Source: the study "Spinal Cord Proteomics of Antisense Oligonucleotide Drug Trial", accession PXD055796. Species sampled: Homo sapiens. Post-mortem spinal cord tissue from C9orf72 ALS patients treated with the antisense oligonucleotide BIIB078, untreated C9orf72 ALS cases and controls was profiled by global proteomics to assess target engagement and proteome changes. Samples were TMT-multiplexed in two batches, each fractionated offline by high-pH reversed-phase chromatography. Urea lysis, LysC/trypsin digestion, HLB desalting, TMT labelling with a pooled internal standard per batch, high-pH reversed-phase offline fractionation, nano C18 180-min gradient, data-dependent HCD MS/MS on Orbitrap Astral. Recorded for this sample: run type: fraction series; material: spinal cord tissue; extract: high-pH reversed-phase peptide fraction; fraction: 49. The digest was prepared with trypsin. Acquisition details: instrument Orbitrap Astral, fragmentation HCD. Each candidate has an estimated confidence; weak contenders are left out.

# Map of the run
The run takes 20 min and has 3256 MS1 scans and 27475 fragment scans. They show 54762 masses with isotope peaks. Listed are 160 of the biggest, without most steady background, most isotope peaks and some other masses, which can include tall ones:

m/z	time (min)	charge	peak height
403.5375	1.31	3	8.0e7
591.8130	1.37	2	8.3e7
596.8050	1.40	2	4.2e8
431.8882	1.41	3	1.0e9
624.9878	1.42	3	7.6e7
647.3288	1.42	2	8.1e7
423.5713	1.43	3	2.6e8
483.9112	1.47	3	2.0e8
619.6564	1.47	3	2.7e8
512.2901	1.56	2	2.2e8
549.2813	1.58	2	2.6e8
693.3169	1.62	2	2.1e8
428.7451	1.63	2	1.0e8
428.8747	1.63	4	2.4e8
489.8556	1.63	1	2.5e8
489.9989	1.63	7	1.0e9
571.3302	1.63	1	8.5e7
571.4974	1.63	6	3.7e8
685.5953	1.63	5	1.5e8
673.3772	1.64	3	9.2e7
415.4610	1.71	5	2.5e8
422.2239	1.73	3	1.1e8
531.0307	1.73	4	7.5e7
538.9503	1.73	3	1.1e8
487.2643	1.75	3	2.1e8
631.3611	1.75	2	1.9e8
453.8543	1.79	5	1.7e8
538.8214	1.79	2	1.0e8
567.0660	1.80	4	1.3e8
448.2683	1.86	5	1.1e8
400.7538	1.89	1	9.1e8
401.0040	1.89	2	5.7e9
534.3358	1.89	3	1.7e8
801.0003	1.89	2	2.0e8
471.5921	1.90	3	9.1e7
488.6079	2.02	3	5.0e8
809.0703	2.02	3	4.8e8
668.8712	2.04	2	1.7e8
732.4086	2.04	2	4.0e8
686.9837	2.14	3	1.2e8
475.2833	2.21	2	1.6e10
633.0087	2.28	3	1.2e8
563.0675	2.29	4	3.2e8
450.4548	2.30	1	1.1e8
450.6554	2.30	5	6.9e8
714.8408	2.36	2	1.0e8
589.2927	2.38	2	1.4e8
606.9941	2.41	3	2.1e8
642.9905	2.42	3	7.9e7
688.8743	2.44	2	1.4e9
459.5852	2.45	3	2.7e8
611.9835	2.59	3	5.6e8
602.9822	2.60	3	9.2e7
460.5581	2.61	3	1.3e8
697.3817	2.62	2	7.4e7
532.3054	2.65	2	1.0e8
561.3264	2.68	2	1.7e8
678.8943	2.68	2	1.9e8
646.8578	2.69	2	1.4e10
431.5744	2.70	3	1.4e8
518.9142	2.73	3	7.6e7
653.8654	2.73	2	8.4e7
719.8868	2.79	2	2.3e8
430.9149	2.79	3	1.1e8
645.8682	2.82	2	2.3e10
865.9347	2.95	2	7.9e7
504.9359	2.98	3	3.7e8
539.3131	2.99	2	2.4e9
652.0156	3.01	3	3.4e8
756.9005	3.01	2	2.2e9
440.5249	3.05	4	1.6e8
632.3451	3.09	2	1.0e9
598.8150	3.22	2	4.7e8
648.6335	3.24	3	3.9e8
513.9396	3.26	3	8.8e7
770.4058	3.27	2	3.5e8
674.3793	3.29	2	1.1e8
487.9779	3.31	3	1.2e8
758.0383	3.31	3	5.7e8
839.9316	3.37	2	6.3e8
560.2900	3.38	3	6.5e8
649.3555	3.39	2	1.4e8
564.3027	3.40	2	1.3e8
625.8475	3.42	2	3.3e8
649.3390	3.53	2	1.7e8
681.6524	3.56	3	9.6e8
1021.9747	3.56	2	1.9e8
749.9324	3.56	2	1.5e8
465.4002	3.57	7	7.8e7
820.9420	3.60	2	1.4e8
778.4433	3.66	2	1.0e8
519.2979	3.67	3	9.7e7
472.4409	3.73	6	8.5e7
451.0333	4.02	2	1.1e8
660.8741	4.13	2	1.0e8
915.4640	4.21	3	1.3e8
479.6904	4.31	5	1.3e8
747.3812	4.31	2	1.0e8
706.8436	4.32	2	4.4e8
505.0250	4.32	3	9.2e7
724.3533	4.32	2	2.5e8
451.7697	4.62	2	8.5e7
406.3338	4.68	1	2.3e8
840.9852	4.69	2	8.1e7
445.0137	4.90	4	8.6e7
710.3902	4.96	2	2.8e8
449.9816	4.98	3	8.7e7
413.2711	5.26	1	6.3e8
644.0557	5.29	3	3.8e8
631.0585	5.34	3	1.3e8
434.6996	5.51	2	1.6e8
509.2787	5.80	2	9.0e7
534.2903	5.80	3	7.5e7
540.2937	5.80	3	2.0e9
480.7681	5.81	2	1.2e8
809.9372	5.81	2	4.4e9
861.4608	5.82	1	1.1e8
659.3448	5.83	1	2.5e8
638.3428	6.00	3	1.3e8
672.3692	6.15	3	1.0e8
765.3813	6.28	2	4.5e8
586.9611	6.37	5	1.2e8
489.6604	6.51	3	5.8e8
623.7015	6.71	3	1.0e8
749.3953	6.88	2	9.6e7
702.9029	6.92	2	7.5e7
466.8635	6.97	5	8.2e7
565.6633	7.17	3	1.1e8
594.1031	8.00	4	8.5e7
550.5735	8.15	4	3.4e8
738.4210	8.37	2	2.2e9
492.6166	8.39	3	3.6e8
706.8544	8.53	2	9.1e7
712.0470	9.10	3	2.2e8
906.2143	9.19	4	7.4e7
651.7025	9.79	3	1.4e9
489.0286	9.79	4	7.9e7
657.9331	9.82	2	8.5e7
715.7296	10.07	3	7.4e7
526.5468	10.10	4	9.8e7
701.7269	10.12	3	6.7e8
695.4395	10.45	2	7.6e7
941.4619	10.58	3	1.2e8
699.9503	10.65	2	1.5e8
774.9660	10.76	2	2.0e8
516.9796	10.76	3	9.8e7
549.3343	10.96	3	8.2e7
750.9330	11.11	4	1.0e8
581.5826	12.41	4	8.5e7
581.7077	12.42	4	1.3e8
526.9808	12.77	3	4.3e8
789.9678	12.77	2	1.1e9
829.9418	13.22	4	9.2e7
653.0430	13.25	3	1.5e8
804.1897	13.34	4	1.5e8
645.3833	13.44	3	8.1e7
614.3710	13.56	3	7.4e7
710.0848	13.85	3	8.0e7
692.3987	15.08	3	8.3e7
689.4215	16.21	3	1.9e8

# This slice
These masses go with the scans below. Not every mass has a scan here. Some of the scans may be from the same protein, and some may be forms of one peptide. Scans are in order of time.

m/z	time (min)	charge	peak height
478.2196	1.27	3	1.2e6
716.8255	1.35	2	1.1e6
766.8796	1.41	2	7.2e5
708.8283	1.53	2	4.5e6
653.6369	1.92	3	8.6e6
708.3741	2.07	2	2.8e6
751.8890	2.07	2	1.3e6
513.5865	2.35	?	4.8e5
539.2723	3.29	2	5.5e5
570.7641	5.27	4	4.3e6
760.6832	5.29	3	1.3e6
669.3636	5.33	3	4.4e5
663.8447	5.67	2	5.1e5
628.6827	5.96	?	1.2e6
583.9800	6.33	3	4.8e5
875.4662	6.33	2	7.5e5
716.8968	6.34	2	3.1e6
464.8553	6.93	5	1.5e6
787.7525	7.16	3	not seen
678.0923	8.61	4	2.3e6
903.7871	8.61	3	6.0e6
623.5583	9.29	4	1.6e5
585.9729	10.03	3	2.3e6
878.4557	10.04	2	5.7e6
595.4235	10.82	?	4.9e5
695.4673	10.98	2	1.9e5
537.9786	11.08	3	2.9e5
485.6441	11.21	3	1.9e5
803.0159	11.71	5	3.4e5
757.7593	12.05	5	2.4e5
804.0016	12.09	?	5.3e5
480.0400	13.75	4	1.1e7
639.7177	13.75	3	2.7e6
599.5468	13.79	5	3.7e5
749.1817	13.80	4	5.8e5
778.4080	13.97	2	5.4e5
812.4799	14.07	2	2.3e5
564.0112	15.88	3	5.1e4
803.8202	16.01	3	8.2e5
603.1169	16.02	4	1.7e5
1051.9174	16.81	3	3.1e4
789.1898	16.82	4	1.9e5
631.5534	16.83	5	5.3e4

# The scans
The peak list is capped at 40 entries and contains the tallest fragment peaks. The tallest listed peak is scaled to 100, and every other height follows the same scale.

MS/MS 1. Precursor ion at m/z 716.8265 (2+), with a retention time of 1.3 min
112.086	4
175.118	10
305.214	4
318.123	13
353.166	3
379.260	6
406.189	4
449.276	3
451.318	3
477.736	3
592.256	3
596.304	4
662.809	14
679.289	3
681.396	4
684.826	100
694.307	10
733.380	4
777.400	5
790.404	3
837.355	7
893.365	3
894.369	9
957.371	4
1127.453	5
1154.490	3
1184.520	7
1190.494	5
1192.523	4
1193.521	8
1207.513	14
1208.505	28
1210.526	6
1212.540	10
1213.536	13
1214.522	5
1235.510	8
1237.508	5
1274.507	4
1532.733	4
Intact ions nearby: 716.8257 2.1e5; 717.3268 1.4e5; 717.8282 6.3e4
Peptide: (tmtpro)-GSM(ox)GTSGEAC(cam)R
Conf.: probable, 90%
Protein: Basement membrane-specific heparan sulfate proteoglycan core protein (HSPG2, P98160)
Peak annotations:
- 112.09: R-NH3 immonium
- 175.12: y1
- 305.21: whole tag
- 318.12: y2-NH3
- 406.19: y3
- 449.28: b2
- 592.26: y5
- 596.30: b3
- 679.29: y6
- 837.36: y8

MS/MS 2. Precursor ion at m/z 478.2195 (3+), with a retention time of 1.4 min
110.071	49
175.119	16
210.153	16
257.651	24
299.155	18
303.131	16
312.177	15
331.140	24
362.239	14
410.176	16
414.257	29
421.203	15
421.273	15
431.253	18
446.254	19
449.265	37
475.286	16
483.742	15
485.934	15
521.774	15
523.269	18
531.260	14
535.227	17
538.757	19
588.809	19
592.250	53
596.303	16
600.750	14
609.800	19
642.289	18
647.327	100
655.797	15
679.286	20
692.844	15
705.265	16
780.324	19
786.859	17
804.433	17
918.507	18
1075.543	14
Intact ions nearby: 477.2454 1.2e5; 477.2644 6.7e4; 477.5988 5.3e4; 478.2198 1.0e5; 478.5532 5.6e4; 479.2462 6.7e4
Same neutral mass as scan 1, in a different charge state and at about the same time. The peaks in common include scan 1's b2, b3, y1, y5 and y6.
Peptide: (tmtpro)-GSM(ox)GTSGEAC(cam)R
Conf.: secure, 99%
Protein: Basement membrane-specific heparan sulfate proteoglycan core protein (HSPG2, P98160)
Peak annotations:
- 175.12: y1
- 303.13: GTSG internal
- 331.14: y6-H2O++
- 362.24: b1
- 410.18: y8-H2O++
- 421.27: a2
- 431.25: b2-H2O
- 449.27: b2
- 535.23: y4
- 592.25: y5
- 596.30: b3
- 679.29: y6
- 780.32: y7

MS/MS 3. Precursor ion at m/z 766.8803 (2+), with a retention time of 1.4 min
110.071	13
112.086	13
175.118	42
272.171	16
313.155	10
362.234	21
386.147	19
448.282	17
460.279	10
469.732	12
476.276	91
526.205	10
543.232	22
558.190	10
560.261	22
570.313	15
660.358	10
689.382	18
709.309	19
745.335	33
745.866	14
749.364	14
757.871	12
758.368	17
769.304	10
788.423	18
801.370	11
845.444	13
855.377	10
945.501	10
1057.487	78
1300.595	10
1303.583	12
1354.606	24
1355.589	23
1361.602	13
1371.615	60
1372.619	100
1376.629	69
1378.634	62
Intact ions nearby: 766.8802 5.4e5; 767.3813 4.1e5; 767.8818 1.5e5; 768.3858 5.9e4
Peptide: (tmtpro)-GNPSQGQPC(cam)QR
Conf.: secure, 99%
Protein: Basement membrane-specific heparan sulfate proteoglycan core protein (HSPG2, P98160)
Peak annotations:
- 112.09: R-NH3 immonium
- 175.12: y1
- 362.23: b1
- 386.15: QPC(cam) internal
- 448.28: a2
- 476.28: b2
- 543.23: y4-NH3
- 560.26: y4
- 660.36: b4
- 745.34: y6
- 757.87: p-H2O++
- 758.37: p-NH3++
- 788.42: b5
- 845.44: b6
- 1057.49: y9

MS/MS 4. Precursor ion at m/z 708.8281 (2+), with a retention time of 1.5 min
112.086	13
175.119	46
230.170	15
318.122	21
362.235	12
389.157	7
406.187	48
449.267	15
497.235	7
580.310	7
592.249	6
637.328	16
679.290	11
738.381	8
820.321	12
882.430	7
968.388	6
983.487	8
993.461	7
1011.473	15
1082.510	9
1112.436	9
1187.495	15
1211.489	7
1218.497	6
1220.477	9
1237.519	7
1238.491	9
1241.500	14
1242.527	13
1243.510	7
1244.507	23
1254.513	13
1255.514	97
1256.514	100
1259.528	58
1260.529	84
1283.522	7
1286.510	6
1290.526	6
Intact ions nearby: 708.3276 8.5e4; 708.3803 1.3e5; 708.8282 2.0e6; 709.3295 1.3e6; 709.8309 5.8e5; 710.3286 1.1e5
Relative to scan 2, the neutral mass is about 16.00 Da lighter. The peaks in common include that scan's b1, b2, y1 and y5. Moved by the same mass: that scan's b3 to 580.31.
Peptide: (tmtpro)-GSMGTSGEAC(cam)R
Conf.: secure, 99%
Protein: Basement membrane-specific heparan sulfate proteoglycan core protein (HSPG2, P98160)
Peak annotations:
- 112.09: R-NH3 immonium
- 175.12: y1
- 318.12: y2-NH3
- 362.24: b1
- 389.16: y3-NH3
- 406.19: y3
- 449.27: b2
- 580.31: b3
- 592.25: y5
- 637.33: b4
- 738.38: b5
- 820.32: y8-NH3
- 882.43: b7
- 968.39: y9
- 993.46: b8-H2O
- 1011.47: b8
- 1082.51: b9
- 1242.53: b10

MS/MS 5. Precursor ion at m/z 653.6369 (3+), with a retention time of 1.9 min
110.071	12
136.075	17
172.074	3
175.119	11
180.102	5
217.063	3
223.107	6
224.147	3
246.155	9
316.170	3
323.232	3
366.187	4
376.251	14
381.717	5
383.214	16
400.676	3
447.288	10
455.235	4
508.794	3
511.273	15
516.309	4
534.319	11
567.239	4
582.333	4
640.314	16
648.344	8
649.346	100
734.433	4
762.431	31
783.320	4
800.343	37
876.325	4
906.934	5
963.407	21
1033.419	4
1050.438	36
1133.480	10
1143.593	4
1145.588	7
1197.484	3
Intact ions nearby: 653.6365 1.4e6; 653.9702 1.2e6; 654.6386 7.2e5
Peptide: (tmtpro)-AASDLM(ox)SYC(cam)EQHAR
Conf.: secure, 99%
Protein: Guanine nucleotide-binding protein G(I)/G(S)/G(O) subunit gamma-7 (GNG7, O60262)
Peak annotations:
- 110.07: H immonium
- 136.08: Y immonium
- 175.12: y1
- 246.16: y2
- 366.19: y3-NH3
- 376.25: b1
- 383.21: y3
- 400.68: y6++
- 447.29: b2
- 511.27: y4
- 516.31: b3-H2O
- 534.32: b3
- 640.31: y5
- 649.35: b4
- 734.43: a5
- 762.43: b5
- 783.32: y6-NH3
- 800.34: y6
- 963.41: y7
- 1033.42: y8-NH3
- 1050.44: y8
- 1133.48: y9-CH4SO
- 1197.48: y9

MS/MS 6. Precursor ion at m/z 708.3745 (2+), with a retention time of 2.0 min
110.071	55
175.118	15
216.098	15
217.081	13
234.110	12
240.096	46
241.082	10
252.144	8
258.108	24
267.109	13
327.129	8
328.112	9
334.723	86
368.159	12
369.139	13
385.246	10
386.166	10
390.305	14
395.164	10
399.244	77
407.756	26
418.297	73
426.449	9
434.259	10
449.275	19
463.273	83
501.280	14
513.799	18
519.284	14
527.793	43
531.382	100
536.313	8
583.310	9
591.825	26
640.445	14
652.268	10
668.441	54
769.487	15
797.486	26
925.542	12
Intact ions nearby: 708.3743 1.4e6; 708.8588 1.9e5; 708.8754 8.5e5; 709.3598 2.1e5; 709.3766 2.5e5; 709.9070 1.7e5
Peptide: (tmtpro)-LIHEQEQQS
Conf.: secure, 99%
Protein: Protein S100-A16 (S100A16, Q96FQ6)
Peak annotations:
- 110.07: H immonium
- 216.10: y2-H2O
- 217.08: y2-NH3
- 234.11: y2
- 240.10: EQ-H2O internal
- 258.11: EQ internal
- 267.11: HE internal
- 386.17: QEQ internal
- 390.31: a1
- 395.16: HEQ internal
- 399.24: b4++
- 418.30: b1
- 463.27: b5++
- 519.28: b6-NH3++
- 527.79: b6++
- 531.38: b2
- 583.31: b7-NH3++
- 591.83: b7++
- 640.45: a3
- 668.44: b3
- 769.49: a4
- 797.49: b4
- 925.54: b5

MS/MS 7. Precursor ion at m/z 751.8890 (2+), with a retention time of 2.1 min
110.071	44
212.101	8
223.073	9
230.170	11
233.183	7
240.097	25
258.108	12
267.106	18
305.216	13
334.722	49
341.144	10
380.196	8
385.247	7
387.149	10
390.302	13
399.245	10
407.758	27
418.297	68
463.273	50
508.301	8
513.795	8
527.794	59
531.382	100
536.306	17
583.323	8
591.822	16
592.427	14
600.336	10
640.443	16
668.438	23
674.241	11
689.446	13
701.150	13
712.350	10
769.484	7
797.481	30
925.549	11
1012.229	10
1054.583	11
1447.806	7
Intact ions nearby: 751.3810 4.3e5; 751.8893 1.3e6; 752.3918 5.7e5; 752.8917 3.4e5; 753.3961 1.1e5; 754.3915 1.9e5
Against scan 6, the neutral mass is about 87.03 Da heavier. The two peak together, so the shorter may have broken off the longer in the ion source. Shared peaks include that scan's b1, b2, b3, b4, b5, b5++, b6++ and b7++.
Peptide: (tmtpro)-LIHEQEQQSS
Conf.: secure, 99%
Protein: Protein S100-A16 (S100A16, Q96FQ6)
Peak annotations:
- 110.07: H immonium
- 240.10: EQ-H2O internal
- 258.11: EQ internal
- 267.11: HE internal
- 387.15: EQE internal
- 390.30: a1
- 418.30: b1
- 463.27: b5++
- 527.79: b6++
- 531.38: b2
- 591.82: b7++
- 640.44: a3
- 668.44: b3
- 769.48: a4
- 797.48: b4
- 925.55: b5
- 1054.58: b6

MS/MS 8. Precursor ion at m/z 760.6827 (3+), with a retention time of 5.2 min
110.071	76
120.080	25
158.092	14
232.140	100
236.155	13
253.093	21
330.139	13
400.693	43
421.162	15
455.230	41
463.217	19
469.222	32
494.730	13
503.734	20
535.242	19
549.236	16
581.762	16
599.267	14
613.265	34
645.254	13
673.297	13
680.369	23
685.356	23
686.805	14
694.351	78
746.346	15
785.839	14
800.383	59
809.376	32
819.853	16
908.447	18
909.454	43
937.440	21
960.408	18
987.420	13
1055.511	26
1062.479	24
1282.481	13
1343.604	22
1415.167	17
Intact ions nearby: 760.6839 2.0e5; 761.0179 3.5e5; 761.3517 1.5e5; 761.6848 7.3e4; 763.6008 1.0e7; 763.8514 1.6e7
Peptide: (tmtpro)-GHGEDHC(cam)QFVDSFLDGR
Conf.: secure, 99%
Protein: Target of Nesh-SH3 (ABI3BP, Q7Z7G0)
Peak annotations:
- 110.07: H immonium
- 120.08: F immonium
- 158.09: y1-NH3
- 232.14: y2
- 253.09: DH internal
- 330.14: y3-NH3
- 400.69: b5++
- 463.22: DSFL internal
- 469.22: b6++
- 549.24: b7++
- 613.27: b8++
- 685.36: b4
- 686.81: b9++
- 694.35: y6
- 800.38: b5
- 809.38: y7
- 908.45: y8
- 937.44: b6
- 1055.51: y9
- 1343.60: y11

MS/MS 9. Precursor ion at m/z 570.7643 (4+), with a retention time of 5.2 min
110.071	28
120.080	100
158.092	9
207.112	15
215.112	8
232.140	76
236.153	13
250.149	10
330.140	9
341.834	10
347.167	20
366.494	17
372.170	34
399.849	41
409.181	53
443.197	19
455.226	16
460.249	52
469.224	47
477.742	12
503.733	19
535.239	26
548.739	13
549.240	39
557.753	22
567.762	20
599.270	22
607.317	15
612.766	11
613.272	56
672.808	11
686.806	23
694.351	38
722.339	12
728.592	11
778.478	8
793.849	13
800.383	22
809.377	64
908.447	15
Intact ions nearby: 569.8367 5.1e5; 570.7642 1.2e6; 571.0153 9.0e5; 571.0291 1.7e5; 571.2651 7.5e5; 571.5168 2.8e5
The same neutral mass as scan 8, at another charge and at about the same time. The peaks in common include that scan's b6++, b7++, b8++, b9++, y2, y6, y7 and y8.
Peptide: (tmtpro)-GHGEDHC(cam)QFVDSFLDGR
Conf.: secure, 99%
Protein: Target of Nesh-SH3 (ABI3BP, Q7Z7G0)
Peak annotations:
- 110.07: H immonium
- 120.08: F immonium
- 158.09: y1-NH3
- 215.11: y2-NH3
- 232.14: y2
- 250.15: b2++
- 330.14: y3-NH3
- 347.17: y3
- 366.49: b7+++
- 409.18: b8+++
- 460.25: y4
- 469.22: b6++
- 549.24: b7++
- 607.32: y5
- 613.27: b8++
- 686.81: b9++
- 694.35: y6
- 793.85: b11++
- 800.38: b5
- 809.38: y7
- 908.45: y8

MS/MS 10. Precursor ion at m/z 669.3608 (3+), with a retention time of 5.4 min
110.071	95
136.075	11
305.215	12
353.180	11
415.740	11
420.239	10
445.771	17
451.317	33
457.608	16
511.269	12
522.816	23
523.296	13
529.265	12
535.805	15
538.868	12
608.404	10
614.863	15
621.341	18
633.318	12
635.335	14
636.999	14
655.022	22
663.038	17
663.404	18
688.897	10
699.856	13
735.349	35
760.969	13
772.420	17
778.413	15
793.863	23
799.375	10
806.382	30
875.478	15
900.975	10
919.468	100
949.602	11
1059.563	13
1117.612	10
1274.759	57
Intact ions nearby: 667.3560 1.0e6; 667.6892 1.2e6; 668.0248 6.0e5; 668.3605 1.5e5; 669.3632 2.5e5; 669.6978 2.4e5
Peptide: (tmtpro)-DAEDALHNLDR(cit)K(tmtpro)
Conf.: probable, 90%
Protein: Serine/arginine-rich splicing factor 10 (SRSF10, O75494)
Peak annotations:
- 110.07: H immonium
- 305.22: whole tag
- 420.24: b1
- 451.32: y1
- 535.81: y6-NH3++
- 608.40: y2
- 633.32: b9-H2O++
- 699.86: b10++
- 735.35: b4
- 806.38: b5
- 919.47: b6

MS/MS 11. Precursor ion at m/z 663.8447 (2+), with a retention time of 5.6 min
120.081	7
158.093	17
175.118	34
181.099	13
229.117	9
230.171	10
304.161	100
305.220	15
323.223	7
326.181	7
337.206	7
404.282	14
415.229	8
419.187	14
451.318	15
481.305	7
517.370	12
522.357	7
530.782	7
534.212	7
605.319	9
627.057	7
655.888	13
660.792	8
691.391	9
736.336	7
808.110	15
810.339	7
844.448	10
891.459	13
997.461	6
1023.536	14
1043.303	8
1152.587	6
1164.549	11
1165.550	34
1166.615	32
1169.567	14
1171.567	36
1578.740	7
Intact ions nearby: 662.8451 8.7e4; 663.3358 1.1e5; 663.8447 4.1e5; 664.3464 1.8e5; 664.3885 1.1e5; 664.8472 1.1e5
Peptide: (tmtpro)-VLFEDDER
Conf.: secure, 99%
Protein: Brefeldin A-inhibited guanine nucleotide-exchange protein 3 (ARFGEF3, Q5TH69)
Peak annotations:
- 120.08: F immonium
- 158.09: y1-NH3
- 175.12: y1
- 304.16: y2
- 404.28: b1
- 419.19: y3
- 517.37: b2
- 534.21: y4
- 810.34: y6
- 1023.54: b6
- 1152.59: b7

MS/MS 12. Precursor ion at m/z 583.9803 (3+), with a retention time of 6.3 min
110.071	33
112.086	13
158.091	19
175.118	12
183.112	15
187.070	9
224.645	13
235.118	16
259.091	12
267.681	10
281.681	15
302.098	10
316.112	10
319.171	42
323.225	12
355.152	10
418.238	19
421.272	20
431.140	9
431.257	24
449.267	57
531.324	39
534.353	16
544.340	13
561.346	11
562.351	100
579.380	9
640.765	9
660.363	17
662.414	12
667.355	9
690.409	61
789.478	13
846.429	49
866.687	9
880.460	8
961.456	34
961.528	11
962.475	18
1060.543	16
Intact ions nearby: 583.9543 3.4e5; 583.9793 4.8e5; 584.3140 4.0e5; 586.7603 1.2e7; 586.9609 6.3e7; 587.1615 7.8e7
Peptide: (tmtpro)-GSIQVDGEELVSGR
Conf.: secure, 99%
Protein: Basement membrane-specific heparan sulfate proteoglycan core protein (HSPG2, P98160)
Peak annotations:
- 112.09: R-NH3 immonium
- 158.09: y1-NH3
- 175.12: y1
- 187.07: GE internal
- 259.09: EE internal
- 302.10: DGE internal
- 316.11: GEE internal
- 319.17: y3
- 418.24: y4
- 421.27: a2
- 431.14: DGEE internal
- 431.26: b2-H2O
- 449.27: b2
- 531.32: y5
- 534.35: a3
- 544.34: b3-H2O
- 562.35: b3
- 660.36: y6
- 662.41: a4
- 690.41: b4
- 789.48: b5
- 846.43: y8
- 961.46: y9
- 961.53: b7

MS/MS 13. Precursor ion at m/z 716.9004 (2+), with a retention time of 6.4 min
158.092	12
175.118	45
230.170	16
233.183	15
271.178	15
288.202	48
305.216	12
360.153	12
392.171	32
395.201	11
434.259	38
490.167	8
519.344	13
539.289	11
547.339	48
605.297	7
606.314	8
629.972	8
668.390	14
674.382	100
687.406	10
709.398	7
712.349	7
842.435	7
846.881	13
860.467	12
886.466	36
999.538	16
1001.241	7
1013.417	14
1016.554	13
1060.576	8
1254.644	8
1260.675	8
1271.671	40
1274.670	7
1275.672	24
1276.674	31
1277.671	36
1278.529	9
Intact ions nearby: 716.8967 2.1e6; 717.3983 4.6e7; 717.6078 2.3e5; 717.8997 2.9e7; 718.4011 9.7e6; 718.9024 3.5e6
Peptide: (tmtpro)-ELPDTVGELR
Conf.: secure, 99%
Protein: E3 ubiquitin-protein ligase LRSAM1 (LRSAM1, Q6UWE0)
Peak annotations:
- 158.09: y1-NH3
- 175.12: y1
- 271.18: y2-NH3
- 288.20: y2
- 305.22: whole tag
- 434.26: b1
- 519.34: a2
- 547.34: b2
- 674.38: y6
- 860.47: b5
- 886.47: y8
- 999.54: y9
- 1016.55: b7

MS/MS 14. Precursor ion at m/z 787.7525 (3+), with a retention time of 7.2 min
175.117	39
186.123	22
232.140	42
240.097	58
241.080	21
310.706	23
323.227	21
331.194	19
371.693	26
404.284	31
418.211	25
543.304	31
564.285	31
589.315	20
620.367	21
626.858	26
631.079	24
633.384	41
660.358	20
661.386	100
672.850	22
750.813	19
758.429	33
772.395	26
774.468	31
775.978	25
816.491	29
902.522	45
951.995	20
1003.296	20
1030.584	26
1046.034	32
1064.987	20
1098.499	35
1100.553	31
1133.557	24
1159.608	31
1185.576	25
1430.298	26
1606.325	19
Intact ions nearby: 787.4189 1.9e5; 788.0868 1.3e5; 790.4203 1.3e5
Peptide: (tmtpro)-VQELQQQSAREVGELQ(deam)GR at M+1
Conf.: favoured, 65%
Could also be: (tmtpro)-VQELQQQ(deam)SAREVGELQGR at M+1, outside chance, 10%
Protein: Myosin-14 (MYH14, Q7Z406), if the peptide is right
Peak annotations, taking the likeliest candidate:
- 175.12: y1
- 232.14: y2
- 371.69: y7-NH3++
- 404.28: b1
- 633.38: a3
- 661.39: b3
- 774.47: b4
- 902.52: b5
- 1030.58: b6
- 1185.58: y11-NH3

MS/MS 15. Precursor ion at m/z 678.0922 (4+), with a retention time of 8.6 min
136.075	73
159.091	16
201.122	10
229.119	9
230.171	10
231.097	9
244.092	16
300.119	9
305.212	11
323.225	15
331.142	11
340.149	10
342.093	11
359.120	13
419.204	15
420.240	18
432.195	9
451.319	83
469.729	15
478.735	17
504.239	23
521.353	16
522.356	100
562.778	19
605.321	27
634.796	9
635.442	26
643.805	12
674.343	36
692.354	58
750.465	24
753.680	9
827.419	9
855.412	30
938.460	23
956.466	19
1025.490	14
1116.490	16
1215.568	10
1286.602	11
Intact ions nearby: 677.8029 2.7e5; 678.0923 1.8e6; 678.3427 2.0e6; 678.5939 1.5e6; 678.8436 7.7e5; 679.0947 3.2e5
Peptide: (tmtpro)-DQGSYTC(cam)VASTELDQDLAK(tmtpro)
Conf.: secure, 99%
Protein: Neurofascin (NFASC, O94856)
Peak annotations:
- 136.08: Y immonium
- 201.12: LD-CO internal
- 229.12: LD internal
- 231.10: TE internal
- 244.09: DQ internal
- 305.21: whole tag
- 331.14: C(cam)VA internal
- 359.12: DQD internal
- 420.24: b1
- 451.32: y1
- 522.36: y2
- 605.32: b3
- 635.44: y3
- 674.34: b4-H2O
- 692.35: b4
- 750.47: y4
- 827.42: a5
- 855.41: b5
- 938.46: b6-H2O
- 956.47: b6
- 1116.49: b7
- 1215.57: b8
- 1286.60: b9

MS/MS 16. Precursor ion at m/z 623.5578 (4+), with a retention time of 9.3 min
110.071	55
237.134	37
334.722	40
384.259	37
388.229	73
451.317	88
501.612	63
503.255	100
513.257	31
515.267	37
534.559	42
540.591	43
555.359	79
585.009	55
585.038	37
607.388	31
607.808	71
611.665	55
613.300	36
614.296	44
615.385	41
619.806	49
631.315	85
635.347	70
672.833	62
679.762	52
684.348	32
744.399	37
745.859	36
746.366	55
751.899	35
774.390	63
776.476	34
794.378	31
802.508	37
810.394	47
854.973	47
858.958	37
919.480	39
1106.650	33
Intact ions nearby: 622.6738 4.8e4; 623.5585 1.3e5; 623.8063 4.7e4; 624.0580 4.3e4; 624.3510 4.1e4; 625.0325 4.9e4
Peptide: (tmtpro)-GTDVDVHWEFEQIQDNVR
Conf.: probable, 90%
Protein: Solute carrier family 2, facilitated glucose transporter member 6 (SLC2A6, Q9UGQ3)
Peak annotations:
- 110.07: H immonium
- 388.23: y3
- 503.26: y4
- 607.81: b8++
- 613.30: y5-H2O
- 631.32: y5
- 744.40: y6
- 745.86: b10++
- 746.37: b10++ isotope
- 774.39: b5-H2O
- 810.39: b11++

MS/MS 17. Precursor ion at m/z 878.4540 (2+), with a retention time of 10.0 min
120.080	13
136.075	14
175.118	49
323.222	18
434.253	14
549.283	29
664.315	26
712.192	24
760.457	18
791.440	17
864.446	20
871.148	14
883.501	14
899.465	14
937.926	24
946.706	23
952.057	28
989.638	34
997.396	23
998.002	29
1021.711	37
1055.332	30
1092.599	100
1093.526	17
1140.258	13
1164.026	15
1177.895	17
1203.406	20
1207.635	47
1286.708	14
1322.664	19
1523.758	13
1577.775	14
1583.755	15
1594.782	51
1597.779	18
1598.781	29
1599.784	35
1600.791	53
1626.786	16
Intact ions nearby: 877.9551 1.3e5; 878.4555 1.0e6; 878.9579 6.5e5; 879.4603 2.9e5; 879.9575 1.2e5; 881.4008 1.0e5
Peptide: (tmtpro)-EDDSLTIFGVAER
Conf.: probable, 90%
Protein: Neurofascin (NFASC, O94856)
Peak annotations:
- 120.08: F immonium
- 175.12: y1
- 434.25: b1
- 549.28: b2
- 664.32: b3
- 791.44: y7
- 1092.60: y10
- 1207.64: y11
- 1322.66: y12

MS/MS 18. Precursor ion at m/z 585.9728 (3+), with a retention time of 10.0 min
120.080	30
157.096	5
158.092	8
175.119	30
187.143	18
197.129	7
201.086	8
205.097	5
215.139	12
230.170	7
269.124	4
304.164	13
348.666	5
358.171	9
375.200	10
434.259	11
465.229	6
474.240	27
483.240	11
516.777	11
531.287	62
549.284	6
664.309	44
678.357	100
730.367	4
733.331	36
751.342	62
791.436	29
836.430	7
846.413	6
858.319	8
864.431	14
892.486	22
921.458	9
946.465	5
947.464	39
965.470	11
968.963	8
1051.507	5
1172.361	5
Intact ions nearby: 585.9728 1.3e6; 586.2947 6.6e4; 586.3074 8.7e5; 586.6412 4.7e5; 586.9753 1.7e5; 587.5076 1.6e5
The same neutral mass as scan 17, in a different charge state and at about the same time. Shared peaks include scan 17's b1, b2, b3, y1 and y7.
Peptide: (tmtpro)-EDDSLTIFGVAER
Conf.: secure, 99%
Protein: Neurofascin (NFASC, O94856)
Peak annotations:
- 120.08: F immonium
- 157.10: GV internal
- 158.09: y1-NH3
- 175.12: y1
- 187.14: LT-CO internal
- 197.13: LT-H2O internal
- 201.09: AE internal
- 205.10: FG internal
- 215.14: LT internal
- 304.16: y2
- 358.17: y3-NH3
- 375.20: y3
- 434.26: b1
- 531.29: y5
- 549.28: b2
- 664.31: b3
- 678.36: y6
- 733.33: b4-H2O
- 751.34: b4
- 791.44: y7
- 836.43: a5
- 846.41: b5-H2O
- 864.43: b5
- 892.49: y8
- 947.46: b6-H2O
- 965.47: b6

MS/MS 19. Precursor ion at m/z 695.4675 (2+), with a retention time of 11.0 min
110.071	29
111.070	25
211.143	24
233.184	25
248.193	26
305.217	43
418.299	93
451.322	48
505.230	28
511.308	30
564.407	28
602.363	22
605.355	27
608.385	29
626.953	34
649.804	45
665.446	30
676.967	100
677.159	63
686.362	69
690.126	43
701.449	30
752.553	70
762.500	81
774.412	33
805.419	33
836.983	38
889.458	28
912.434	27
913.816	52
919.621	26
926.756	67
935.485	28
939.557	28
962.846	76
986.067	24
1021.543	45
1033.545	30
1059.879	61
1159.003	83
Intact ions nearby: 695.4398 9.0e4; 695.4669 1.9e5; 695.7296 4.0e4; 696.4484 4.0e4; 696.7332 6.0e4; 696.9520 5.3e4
Peptide: (tmtpro)-LPLPTIK(tmtpro)
Conf.: uncertain, 55%
Could also be: (tmtpro)-IPIPTLK(tmtpro), outside chance, 20%
Protein: Basement membrane-specific heparan sulfate proteoglycan core protein (HSPG2, P98160) (or a close relative), if the peptide is right
Peak annotations, taking the likeliest candidate:
- 305.22: whole tag
- 418.30: b1
- 451.32: y1
- 564.41: y2
- 665.45: y3
- 762.50: y4

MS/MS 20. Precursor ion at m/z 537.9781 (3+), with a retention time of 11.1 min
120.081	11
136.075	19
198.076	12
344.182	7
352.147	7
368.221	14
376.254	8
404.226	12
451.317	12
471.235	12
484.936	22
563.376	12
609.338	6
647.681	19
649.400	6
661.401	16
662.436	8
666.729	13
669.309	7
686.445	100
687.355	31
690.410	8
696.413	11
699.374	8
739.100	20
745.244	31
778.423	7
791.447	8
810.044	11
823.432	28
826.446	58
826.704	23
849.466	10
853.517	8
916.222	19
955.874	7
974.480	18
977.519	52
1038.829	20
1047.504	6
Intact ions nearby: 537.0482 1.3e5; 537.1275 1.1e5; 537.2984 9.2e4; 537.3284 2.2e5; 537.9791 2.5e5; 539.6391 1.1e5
Peptide: none found

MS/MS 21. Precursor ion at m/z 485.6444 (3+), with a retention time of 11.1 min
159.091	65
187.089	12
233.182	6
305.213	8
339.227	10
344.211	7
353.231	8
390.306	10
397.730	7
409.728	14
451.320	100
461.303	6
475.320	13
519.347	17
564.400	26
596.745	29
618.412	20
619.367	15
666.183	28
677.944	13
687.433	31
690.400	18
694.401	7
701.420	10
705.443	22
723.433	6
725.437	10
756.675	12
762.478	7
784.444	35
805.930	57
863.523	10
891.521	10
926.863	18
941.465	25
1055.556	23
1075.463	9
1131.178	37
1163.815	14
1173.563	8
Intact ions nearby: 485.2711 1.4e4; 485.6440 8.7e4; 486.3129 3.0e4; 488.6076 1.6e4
Peptide: (tmtpro)-LTVSWLK(tmtpro)
Conf.: probable, 90%
Protein: Neurofascin (NFASC, O94856)
Peak annotations:
- 159.09: W immonium
- 305.21: whole tag
- 390.31: a1
- 451.32: y1
- 519.35: b2
- 564.40: y2
- 618.41: b3
- 687.43: b4-H2O
- 705.44: b4
- 863.52: a5
- 891.52: b5

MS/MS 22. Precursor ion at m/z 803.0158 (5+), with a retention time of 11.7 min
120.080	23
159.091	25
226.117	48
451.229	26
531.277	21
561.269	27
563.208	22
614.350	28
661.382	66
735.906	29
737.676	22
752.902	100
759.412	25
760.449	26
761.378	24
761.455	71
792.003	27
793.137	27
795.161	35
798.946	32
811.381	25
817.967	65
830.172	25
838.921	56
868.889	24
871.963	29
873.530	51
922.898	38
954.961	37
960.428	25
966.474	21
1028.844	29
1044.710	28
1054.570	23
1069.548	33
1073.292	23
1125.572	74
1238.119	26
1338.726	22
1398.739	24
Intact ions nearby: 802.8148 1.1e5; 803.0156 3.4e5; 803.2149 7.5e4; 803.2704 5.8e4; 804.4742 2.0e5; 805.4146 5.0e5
Peptide: (tmtpro)-QVEVIVDTGAM(ox)APGAPQVQAEEAELTVEAGHTATLR at M+2
Conf.: uncertain, 40%
Could also be: (tmtpro)-QVEVIVDTGAMAP(ox)GAPQVQAEEAELTVEAGHTATLR at M+2, outside chance, 20%
Protein: Basement membrane-specific heparan sulfate proteoglycan core protein (HSPG2, P98160), if the peptide is right
Peak annotations, taking the likeliest candidate:
- 226.12: APG internal
- 451.23: PGAPQ internal
- 661.38: b3
- 760.45: b4
- 761.46: b4 isotope
- 873.53: b5
- 954.96: y18-NH3++
- 1054.57: y10
- 1125.57: y21++
- 1238.12: y24++

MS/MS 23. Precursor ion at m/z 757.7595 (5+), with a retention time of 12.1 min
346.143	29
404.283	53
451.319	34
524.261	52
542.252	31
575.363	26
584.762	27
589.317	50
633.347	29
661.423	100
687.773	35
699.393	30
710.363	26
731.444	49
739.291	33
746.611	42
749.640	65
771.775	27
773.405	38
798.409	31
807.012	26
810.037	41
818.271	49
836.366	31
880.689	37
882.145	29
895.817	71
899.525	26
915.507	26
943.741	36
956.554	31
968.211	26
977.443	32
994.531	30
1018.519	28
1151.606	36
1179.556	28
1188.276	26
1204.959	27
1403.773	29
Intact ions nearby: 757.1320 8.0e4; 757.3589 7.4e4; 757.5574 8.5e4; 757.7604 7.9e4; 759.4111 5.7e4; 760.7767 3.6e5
Peptide: (tmtpro)-VSGISMDVAVPEETGQDPALEVEQC(cam)SC(cam)PPGYR at M+3
Conf.: uncertain, 60%
Protein: Basement membrane-specific heparan sulfate proteoglycan core protein (HSPG2, P98160), if the peptide is right
Peak annotations:
- 404.28: b1
- 589.32: y5
- 661.42: b4
- 836.37: y7
- 994.53: b7

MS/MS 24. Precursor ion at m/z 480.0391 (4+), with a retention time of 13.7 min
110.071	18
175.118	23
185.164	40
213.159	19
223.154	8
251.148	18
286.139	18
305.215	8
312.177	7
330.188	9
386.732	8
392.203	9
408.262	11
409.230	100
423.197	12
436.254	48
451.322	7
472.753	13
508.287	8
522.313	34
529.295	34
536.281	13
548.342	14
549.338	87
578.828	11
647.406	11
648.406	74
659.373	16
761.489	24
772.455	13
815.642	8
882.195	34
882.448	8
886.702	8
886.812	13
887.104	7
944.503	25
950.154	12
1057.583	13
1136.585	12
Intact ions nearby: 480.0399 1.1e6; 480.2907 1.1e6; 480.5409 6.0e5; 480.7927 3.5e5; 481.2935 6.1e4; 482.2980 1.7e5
Peptide: (tmtpro)-MLVLVLGDLHIPHR
Conf.: secure, 99%
Protein: Vacuolar protein sorting-associated protein 29 (VPS29, Q9UBQ0)
Peak annotations:
- 110.07: H immonium
- 175.12: y1
- 185.16: LV-CO internal
- 213.16: LV internal
- 223.15: LH-CO internal
- 251.15: LH internal
- 286.14: LGD internal
- 305.22: whole tag
- 312.18: y2
- 330.19: y5++
- 386.73: y6++
- 392.20: y3-NH3
- 408.26: a1
- 409.23: y3
- 423.20: GDLH internal
- 436.25: b1
- 472.75: y8++
- 522.31: y4
- 529.30: y9++
- 549.34: b2
- 578.83: y10++
- 648.41: b3
- 659.37: y5
- 761.49: b4
- 772.46: y6
- 944.50: y8
- 1057.58: y9

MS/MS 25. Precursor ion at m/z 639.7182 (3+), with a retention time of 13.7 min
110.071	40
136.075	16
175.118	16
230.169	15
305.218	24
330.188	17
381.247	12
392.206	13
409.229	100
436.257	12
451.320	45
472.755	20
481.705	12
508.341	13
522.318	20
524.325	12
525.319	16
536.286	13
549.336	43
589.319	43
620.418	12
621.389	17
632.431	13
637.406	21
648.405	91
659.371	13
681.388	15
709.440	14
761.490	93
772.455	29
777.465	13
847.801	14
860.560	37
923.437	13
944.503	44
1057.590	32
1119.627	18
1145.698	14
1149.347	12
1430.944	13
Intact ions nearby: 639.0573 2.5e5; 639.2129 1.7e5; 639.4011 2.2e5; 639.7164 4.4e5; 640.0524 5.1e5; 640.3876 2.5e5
The same neutral mass as scan 24, in a different charge state and at about the same time. Recurring here: scan 24's y3, y4, y5, y5++, y6, y8, y8++ and y9.
Peptide: (tmtpro)-MLVLVLGDLHIPHR
Conf.: secure, 99%
Protein: Vacuolar protein sorting-associated protein 29 (VPS29, Q9UBQ0)
Peak annotations:
- 110.07: H immonium
- 175.12: y1
- 330.19: y5++
- 392.21: y3-NH3
- 409.23: y3
- 436.26: b1
- 472.76: y8++
- 522.32: y4
- 549.34: b2
- 620.42: a3
- 648.41: b3
- 659.37: y5
- 761.49: b4
- 772.46: y6
- 860.56: b5
- 944.50: y8
- 1057.59: y9
- 1145.70: b8

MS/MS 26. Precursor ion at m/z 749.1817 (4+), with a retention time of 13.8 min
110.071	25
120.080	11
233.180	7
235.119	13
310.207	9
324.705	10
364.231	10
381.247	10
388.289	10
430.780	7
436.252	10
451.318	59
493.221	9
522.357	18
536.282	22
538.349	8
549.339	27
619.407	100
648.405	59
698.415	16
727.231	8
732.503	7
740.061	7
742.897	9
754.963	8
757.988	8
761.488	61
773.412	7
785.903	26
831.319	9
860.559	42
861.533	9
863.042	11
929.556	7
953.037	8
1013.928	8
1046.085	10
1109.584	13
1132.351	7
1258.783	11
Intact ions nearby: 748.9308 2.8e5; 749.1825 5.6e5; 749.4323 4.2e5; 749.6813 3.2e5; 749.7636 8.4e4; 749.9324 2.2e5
Peptide: (tmtpro)-MLVLVLGDLHIPHRC(cam)N(deam)SLPAK(tmtpro) at M+1
Conf.: probable, 90%
Protein: Vacuolar protein sorting-associated protein 29 (VPS29, Q9UBQ0)
Peak annotations:
- 110.07: H immonium
- 235.12: PH internal
- 310.21: y3++
- 364.23: LHI internal
- 436.25: b1
- 451.32: y1
- 522.36: y2
- 549.34: b2
- 619.41: y3
- 648.41: b3
- 698.42: b10++
- 732.50: y4
- 742.90: y10++
- 754.96: b11++
- 761.49: b4
- 860.56: b5
- 1258.78: b9

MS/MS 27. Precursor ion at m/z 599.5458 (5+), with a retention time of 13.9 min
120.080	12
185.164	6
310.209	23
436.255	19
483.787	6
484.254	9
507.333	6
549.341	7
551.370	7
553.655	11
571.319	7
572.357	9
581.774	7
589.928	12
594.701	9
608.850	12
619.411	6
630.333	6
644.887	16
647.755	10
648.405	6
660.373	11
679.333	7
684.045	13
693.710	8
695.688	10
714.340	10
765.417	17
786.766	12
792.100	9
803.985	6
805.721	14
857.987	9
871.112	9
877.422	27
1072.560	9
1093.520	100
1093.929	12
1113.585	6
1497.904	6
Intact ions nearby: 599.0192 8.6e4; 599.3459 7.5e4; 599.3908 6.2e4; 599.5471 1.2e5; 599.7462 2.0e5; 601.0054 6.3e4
Peptide: unknown

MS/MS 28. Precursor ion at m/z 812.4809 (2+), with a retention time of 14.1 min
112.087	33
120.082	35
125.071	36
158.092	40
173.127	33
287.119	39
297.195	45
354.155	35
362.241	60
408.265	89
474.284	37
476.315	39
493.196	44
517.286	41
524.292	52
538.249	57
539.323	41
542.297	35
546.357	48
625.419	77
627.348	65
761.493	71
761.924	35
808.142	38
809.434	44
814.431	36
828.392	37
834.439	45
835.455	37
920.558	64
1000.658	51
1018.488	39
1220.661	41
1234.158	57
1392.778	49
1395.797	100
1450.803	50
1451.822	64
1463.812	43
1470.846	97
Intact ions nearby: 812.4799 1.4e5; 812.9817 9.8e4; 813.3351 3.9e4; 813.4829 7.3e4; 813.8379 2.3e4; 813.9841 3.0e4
Peptide: (tmtpro)-GLAVGIALVMYGR
Conf.: probable, 90%
Protein: 26S proteasome non-ATPase regulatory subunit 1 (PSMD1, Q99460)
Peak annotations:
- 112.09: R-NH3 immonium
- 158.09: y1-NH3
- 362.24: b1
- 546.36: b3
- 809.43: y7

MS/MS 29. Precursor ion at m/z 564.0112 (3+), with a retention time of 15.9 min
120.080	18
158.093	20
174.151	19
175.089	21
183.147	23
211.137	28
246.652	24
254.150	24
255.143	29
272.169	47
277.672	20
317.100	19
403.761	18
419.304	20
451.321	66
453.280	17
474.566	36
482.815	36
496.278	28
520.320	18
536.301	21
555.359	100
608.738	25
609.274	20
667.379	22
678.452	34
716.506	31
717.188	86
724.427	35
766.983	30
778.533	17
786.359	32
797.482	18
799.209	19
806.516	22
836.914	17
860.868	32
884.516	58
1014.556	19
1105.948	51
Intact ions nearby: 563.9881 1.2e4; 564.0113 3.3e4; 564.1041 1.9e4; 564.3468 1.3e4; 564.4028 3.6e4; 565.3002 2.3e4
Peptide: (tmtpro)-LFIQSLEGLLPR
Conf.: probable, 90%
Protein: Brefeldin A-inhibited guanine nucleotide-exchange protein 3 (ARFGEF3, Q5TH69)
Peak annotations:
- 120.08: F immonium
- 158.09: y1-NH3
- 255.14: y2-NH3
- 272.17: y2
- 555.36: y5
- 667.38: y6-NH3
- 678.45: b3
- 797.48: y7
- 806.52: b4
- 884.52: y8

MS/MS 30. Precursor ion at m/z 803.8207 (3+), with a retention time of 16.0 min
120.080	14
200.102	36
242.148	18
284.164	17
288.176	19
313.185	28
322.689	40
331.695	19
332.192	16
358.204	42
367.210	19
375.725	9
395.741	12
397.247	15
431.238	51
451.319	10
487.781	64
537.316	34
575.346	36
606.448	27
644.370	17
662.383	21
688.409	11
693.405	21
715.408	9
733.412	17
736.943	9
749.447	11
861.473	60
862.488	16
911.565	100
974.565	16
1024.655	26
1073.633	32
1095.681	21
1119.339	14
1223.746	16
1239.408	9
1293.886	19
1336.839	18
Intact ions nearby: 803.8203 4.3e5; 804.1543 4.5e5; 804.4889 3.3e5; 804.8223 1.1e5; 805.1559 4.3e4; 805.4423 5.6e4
Peptide: (tmtpro)-AQASAQLVIQALPSVLINIR
Conf.: secure, 99%
Protein: Basement membrane-specific heparan sulfate proteoglycan core protein (HSPG2, P98160)
Peak annotations:
- 313.19: AQL internal
- 397.25: LPSV internal
- 575.35: b3
- 644.37: b4-H2O
- 662.38: b4
- 715.41: b5-H2O
- 733.41: b5
- 861.47: b6
- 911.57: y8
- 974.57: b7
- 1024.66: y9
- 1073.63: b8
- 1095.68: y10
- 1223.75: y11
- 1336.84: y12

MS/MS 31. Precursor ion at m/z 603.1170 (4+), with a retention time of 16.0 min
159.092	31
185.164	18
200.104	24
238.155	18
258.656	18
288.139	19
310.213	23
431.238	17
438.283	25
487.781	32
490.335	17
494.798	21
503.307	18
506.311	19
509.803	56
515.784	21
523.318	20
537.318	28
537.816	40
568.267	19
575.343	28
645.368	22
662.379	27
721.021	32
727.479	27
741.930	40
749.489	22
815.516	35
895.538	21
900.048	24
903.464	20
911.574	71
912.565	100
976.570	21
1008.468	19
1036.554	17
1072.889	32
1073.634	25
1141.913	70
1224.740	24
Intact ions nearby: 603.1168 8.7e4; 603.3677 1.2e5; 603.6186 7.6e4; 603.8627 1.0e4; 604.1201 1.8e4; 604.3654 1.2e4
Same neutral mass as scan 30, in a different charge state and at about the same time. Shared peaks include scan 30's b3, b4, b8 and y8.
Peptide: (tmtpro)-AQASAQLVIQALPSVLINIR
Conf.: probable, 90%
Protein: Basement membrane-specific heparan sulfate proteoglycan core protein (HSPG2, P98160)
Peak annotations:
- 575.34: b3
- 662.38: b4
- 727.48: y6
- 911.57: y8
- 1073.63: b8

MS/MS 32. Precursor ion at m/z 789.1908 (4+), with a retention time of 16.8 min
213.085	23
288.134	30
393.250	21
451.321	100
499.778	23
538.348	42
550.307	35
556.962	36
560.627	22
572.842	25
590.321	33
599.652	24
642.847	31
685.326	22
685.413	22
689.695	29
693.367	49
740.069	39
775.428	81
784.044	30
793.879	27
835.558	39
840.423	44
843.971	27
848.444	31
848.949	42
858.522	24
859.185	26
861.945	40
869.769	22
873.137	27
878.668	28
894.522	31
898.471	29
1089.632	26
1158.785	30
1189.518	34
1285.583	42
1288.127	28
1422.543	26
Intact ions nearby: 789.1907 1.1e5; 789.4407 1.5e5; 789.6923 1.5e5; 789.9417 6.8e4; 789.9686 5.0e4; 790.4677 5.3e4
Peptide: (tmtpro)-GIHSAIDASQTPDVVFASILAAFSK(tmtpro)
Conf.: probable, 90%
Protein: Adenylate kinase 2, mitochondrial (AK2, P54819)
Peak annotations:
- 451.32: y1
- 499.78: b7++
- 538.35: y2
- 642.85: b10++
- 685.41: y3
- 693.37: b11++
- 840.42: b14-NH3++
- 848.95: b14++
- 898.47: b15++

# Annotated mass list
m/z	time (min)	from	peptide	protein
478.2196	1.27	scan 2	(tmtpro)-GSM(ox)GTSGEAC(cam)R	HSPG2
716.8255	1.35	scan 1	(tmtpro)-GSM(ox)GTSGEAC(cam)R	HSPG2
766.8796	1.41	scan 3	(tmtpro)-GNPSQGQPC(cam)QR	HSPG2
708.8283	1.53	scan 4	(tmtpro)-GSMGTSGEAC(cam)R	HSPG2
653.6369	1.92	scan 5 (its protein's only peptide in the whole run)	(tmtpro)-AASDLM(ox)SYC(cam)EQHAR	GNG7 (rests on one peptide)
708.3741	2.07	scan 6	(tmtpro)-LIHEQEQQS	S100A16
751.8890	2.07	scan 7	(tmtpro)-LIHEQEQQSS	S100A16
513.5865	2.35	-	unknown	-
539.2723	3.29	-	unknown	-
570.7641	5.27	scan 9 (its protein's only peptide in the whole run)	(tmtpro)-GHGEDHC(cam)QFVDSFLDGR	ABI3BP (rests on one peptide)
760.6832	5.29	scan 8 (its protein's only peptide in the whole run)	(tmtpro)-GHGEDHC(cam)QFVDSFLDGR	ABI3BP (rests on one peptide)
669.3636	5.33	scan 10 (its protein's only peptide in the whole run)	(tmtpro)-DAEDALHNLDR(cit)K(tmtpro)	SRSF10 (rests on one peptide)
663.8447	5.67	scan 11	(tmtpro)-VLFEDDER	ARFGEF3
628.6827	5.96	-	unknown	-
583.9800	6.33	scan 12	(tmtpro)-GSIQVDGEELVSGR	HSPG2
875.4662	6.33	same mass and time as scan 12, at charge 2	(tmtpro)-GSIQVDGEELVSGR	HSPG2
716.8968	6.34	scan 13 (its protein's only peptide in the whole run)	(tmtpro)-ELPDTVGELR	LRSAM1 (rests on one peptide)
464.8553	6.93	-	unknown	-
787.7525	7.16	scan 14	(tmtpro)-VQELQQQSAREVGELQ(deam)GR at M+1 (uncertain)	MYH14, if the peptide is right
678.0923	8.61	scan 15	(tmtpro)-DQGSYTC(cam)VASTELDQDLAK(tmtpro)	NFASC
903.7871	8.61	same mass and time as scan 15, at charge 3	(tmtpro)-DQGSYTC(cam)VASTELDQDLAK(tmtpro)	NFASC
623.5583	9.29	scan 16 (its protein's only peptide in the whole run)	(tmtpro)-GTDVDVHWEFEQIQDNVR	SLC2A6 (rests on one peptide)
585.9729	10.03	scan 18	(tmtpro)-EDDSLTIFGVAER	NFASC
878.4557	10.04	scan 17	(tmtpro)-EDDSLTIFGVAER	NFASC
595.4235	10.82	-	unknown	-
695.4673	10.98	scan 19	(tmtpro)-LPLPTIK(tmtpro) (uncertain)	HSPG2 (or a close relative), if the peptide is right
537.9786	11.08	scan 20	unknown	-
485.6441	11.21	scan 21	(tmtpro)-LTVSWLK(tmtpro)	NFASC
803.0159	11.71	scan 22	(tmtpro)-QVEVIVDTGAM(ox)APGAPQVQAEEAELTVEAGHTATLR at M+2 (only a guess)	HSPG2, if the peptide is right
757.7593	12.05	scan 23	(tmtpro)-VSGISMDVAVPEETGQDPALEVEQC(cam)SC(cam)PPGYR at M+3 (uncertain)	HSPG2, if the peptide is right
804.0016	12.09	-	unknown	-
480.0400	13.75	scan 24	(tmtpro)-MLVLVLGDLHIPHR	VPS29
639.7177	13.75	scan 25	(tmtpro)-MLVLVLGDLHIPHR	VPS29
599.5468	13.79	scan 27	unknown	-
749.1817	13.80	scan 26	(tmtpro)-MLVLVLGDLHIPHRC(cam)N(deam)SLPAK(tmtpro) at M+1	VPS29
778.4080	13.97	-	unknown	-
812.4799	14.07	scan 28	(tmtpro)-GLAVGIALVMYGR	PSMD1
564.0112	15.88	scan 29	(tmtpro)-LFIQSLEGLLPR	ARFGEF3
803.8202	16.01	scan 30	(tmtpro)-AQASAQLVIQALPSVLINIR	HSPG2
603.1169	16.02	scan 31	(tmtpro)-AQASAQLVIQALPSVLINIR	HSPG2
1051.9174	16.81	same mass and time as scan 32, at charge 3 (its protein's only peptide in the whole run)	(tmtpro)-GIHSAIDASQTPDVVFASILAAFSK(tmtpro)	AK2 (rests on one peptide)
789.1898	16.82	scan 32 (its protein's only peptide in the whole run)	(tmtpro)-GIHSAIDASQTPDVVFASILAAFSK(tmtpro)	AK2 (rests on one peptide)
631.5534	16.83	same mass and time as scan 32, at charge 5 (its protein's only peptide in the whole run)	(tmtpro)-GIHSAIDASQTPDVVFASILAAFSK(tmtpro)	AK2 (rests on one peptide)

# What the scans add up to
- Scans 1, 2, 3, 4, 12, 30 and 31: 4 peptides of Basement membrane-specific heparan sulfate proteoglycan core protein (HSPG2, P98160). These scans cover residues 883-893, 1255-1265, 3475-3494 and 4305-4318 of its 4391 residues. Scans 19, 22 and 23 may belong here too.
- Scans 6 and 7: 2 peptides of Protein S100-A16 (S100A16, Q96FQ6). These scans cover residues 93-102 of its 103 residues.
- Scans 11 and 29: 2 peptides of Brefeldin A-inhibited guanine nucleotide-exchange protein 3 (ARFGEF3, Q5TH69). These scans cover residues 675-686 and 1840-1847 of its 2177 residues.
- Scans 15, 17, 18 and 21: 3 peptides of Neurofascin (NFASC, O94856). These scans cover residues 553-559 and 573-604 of its 1347 residues.
- Scans 24, 25 and 26: 2 peptides of Vacuolar protein sorting-associated protein 29 (VPS29, Q9UBQ0). These scans cover residues 1-21 of its 182 residues.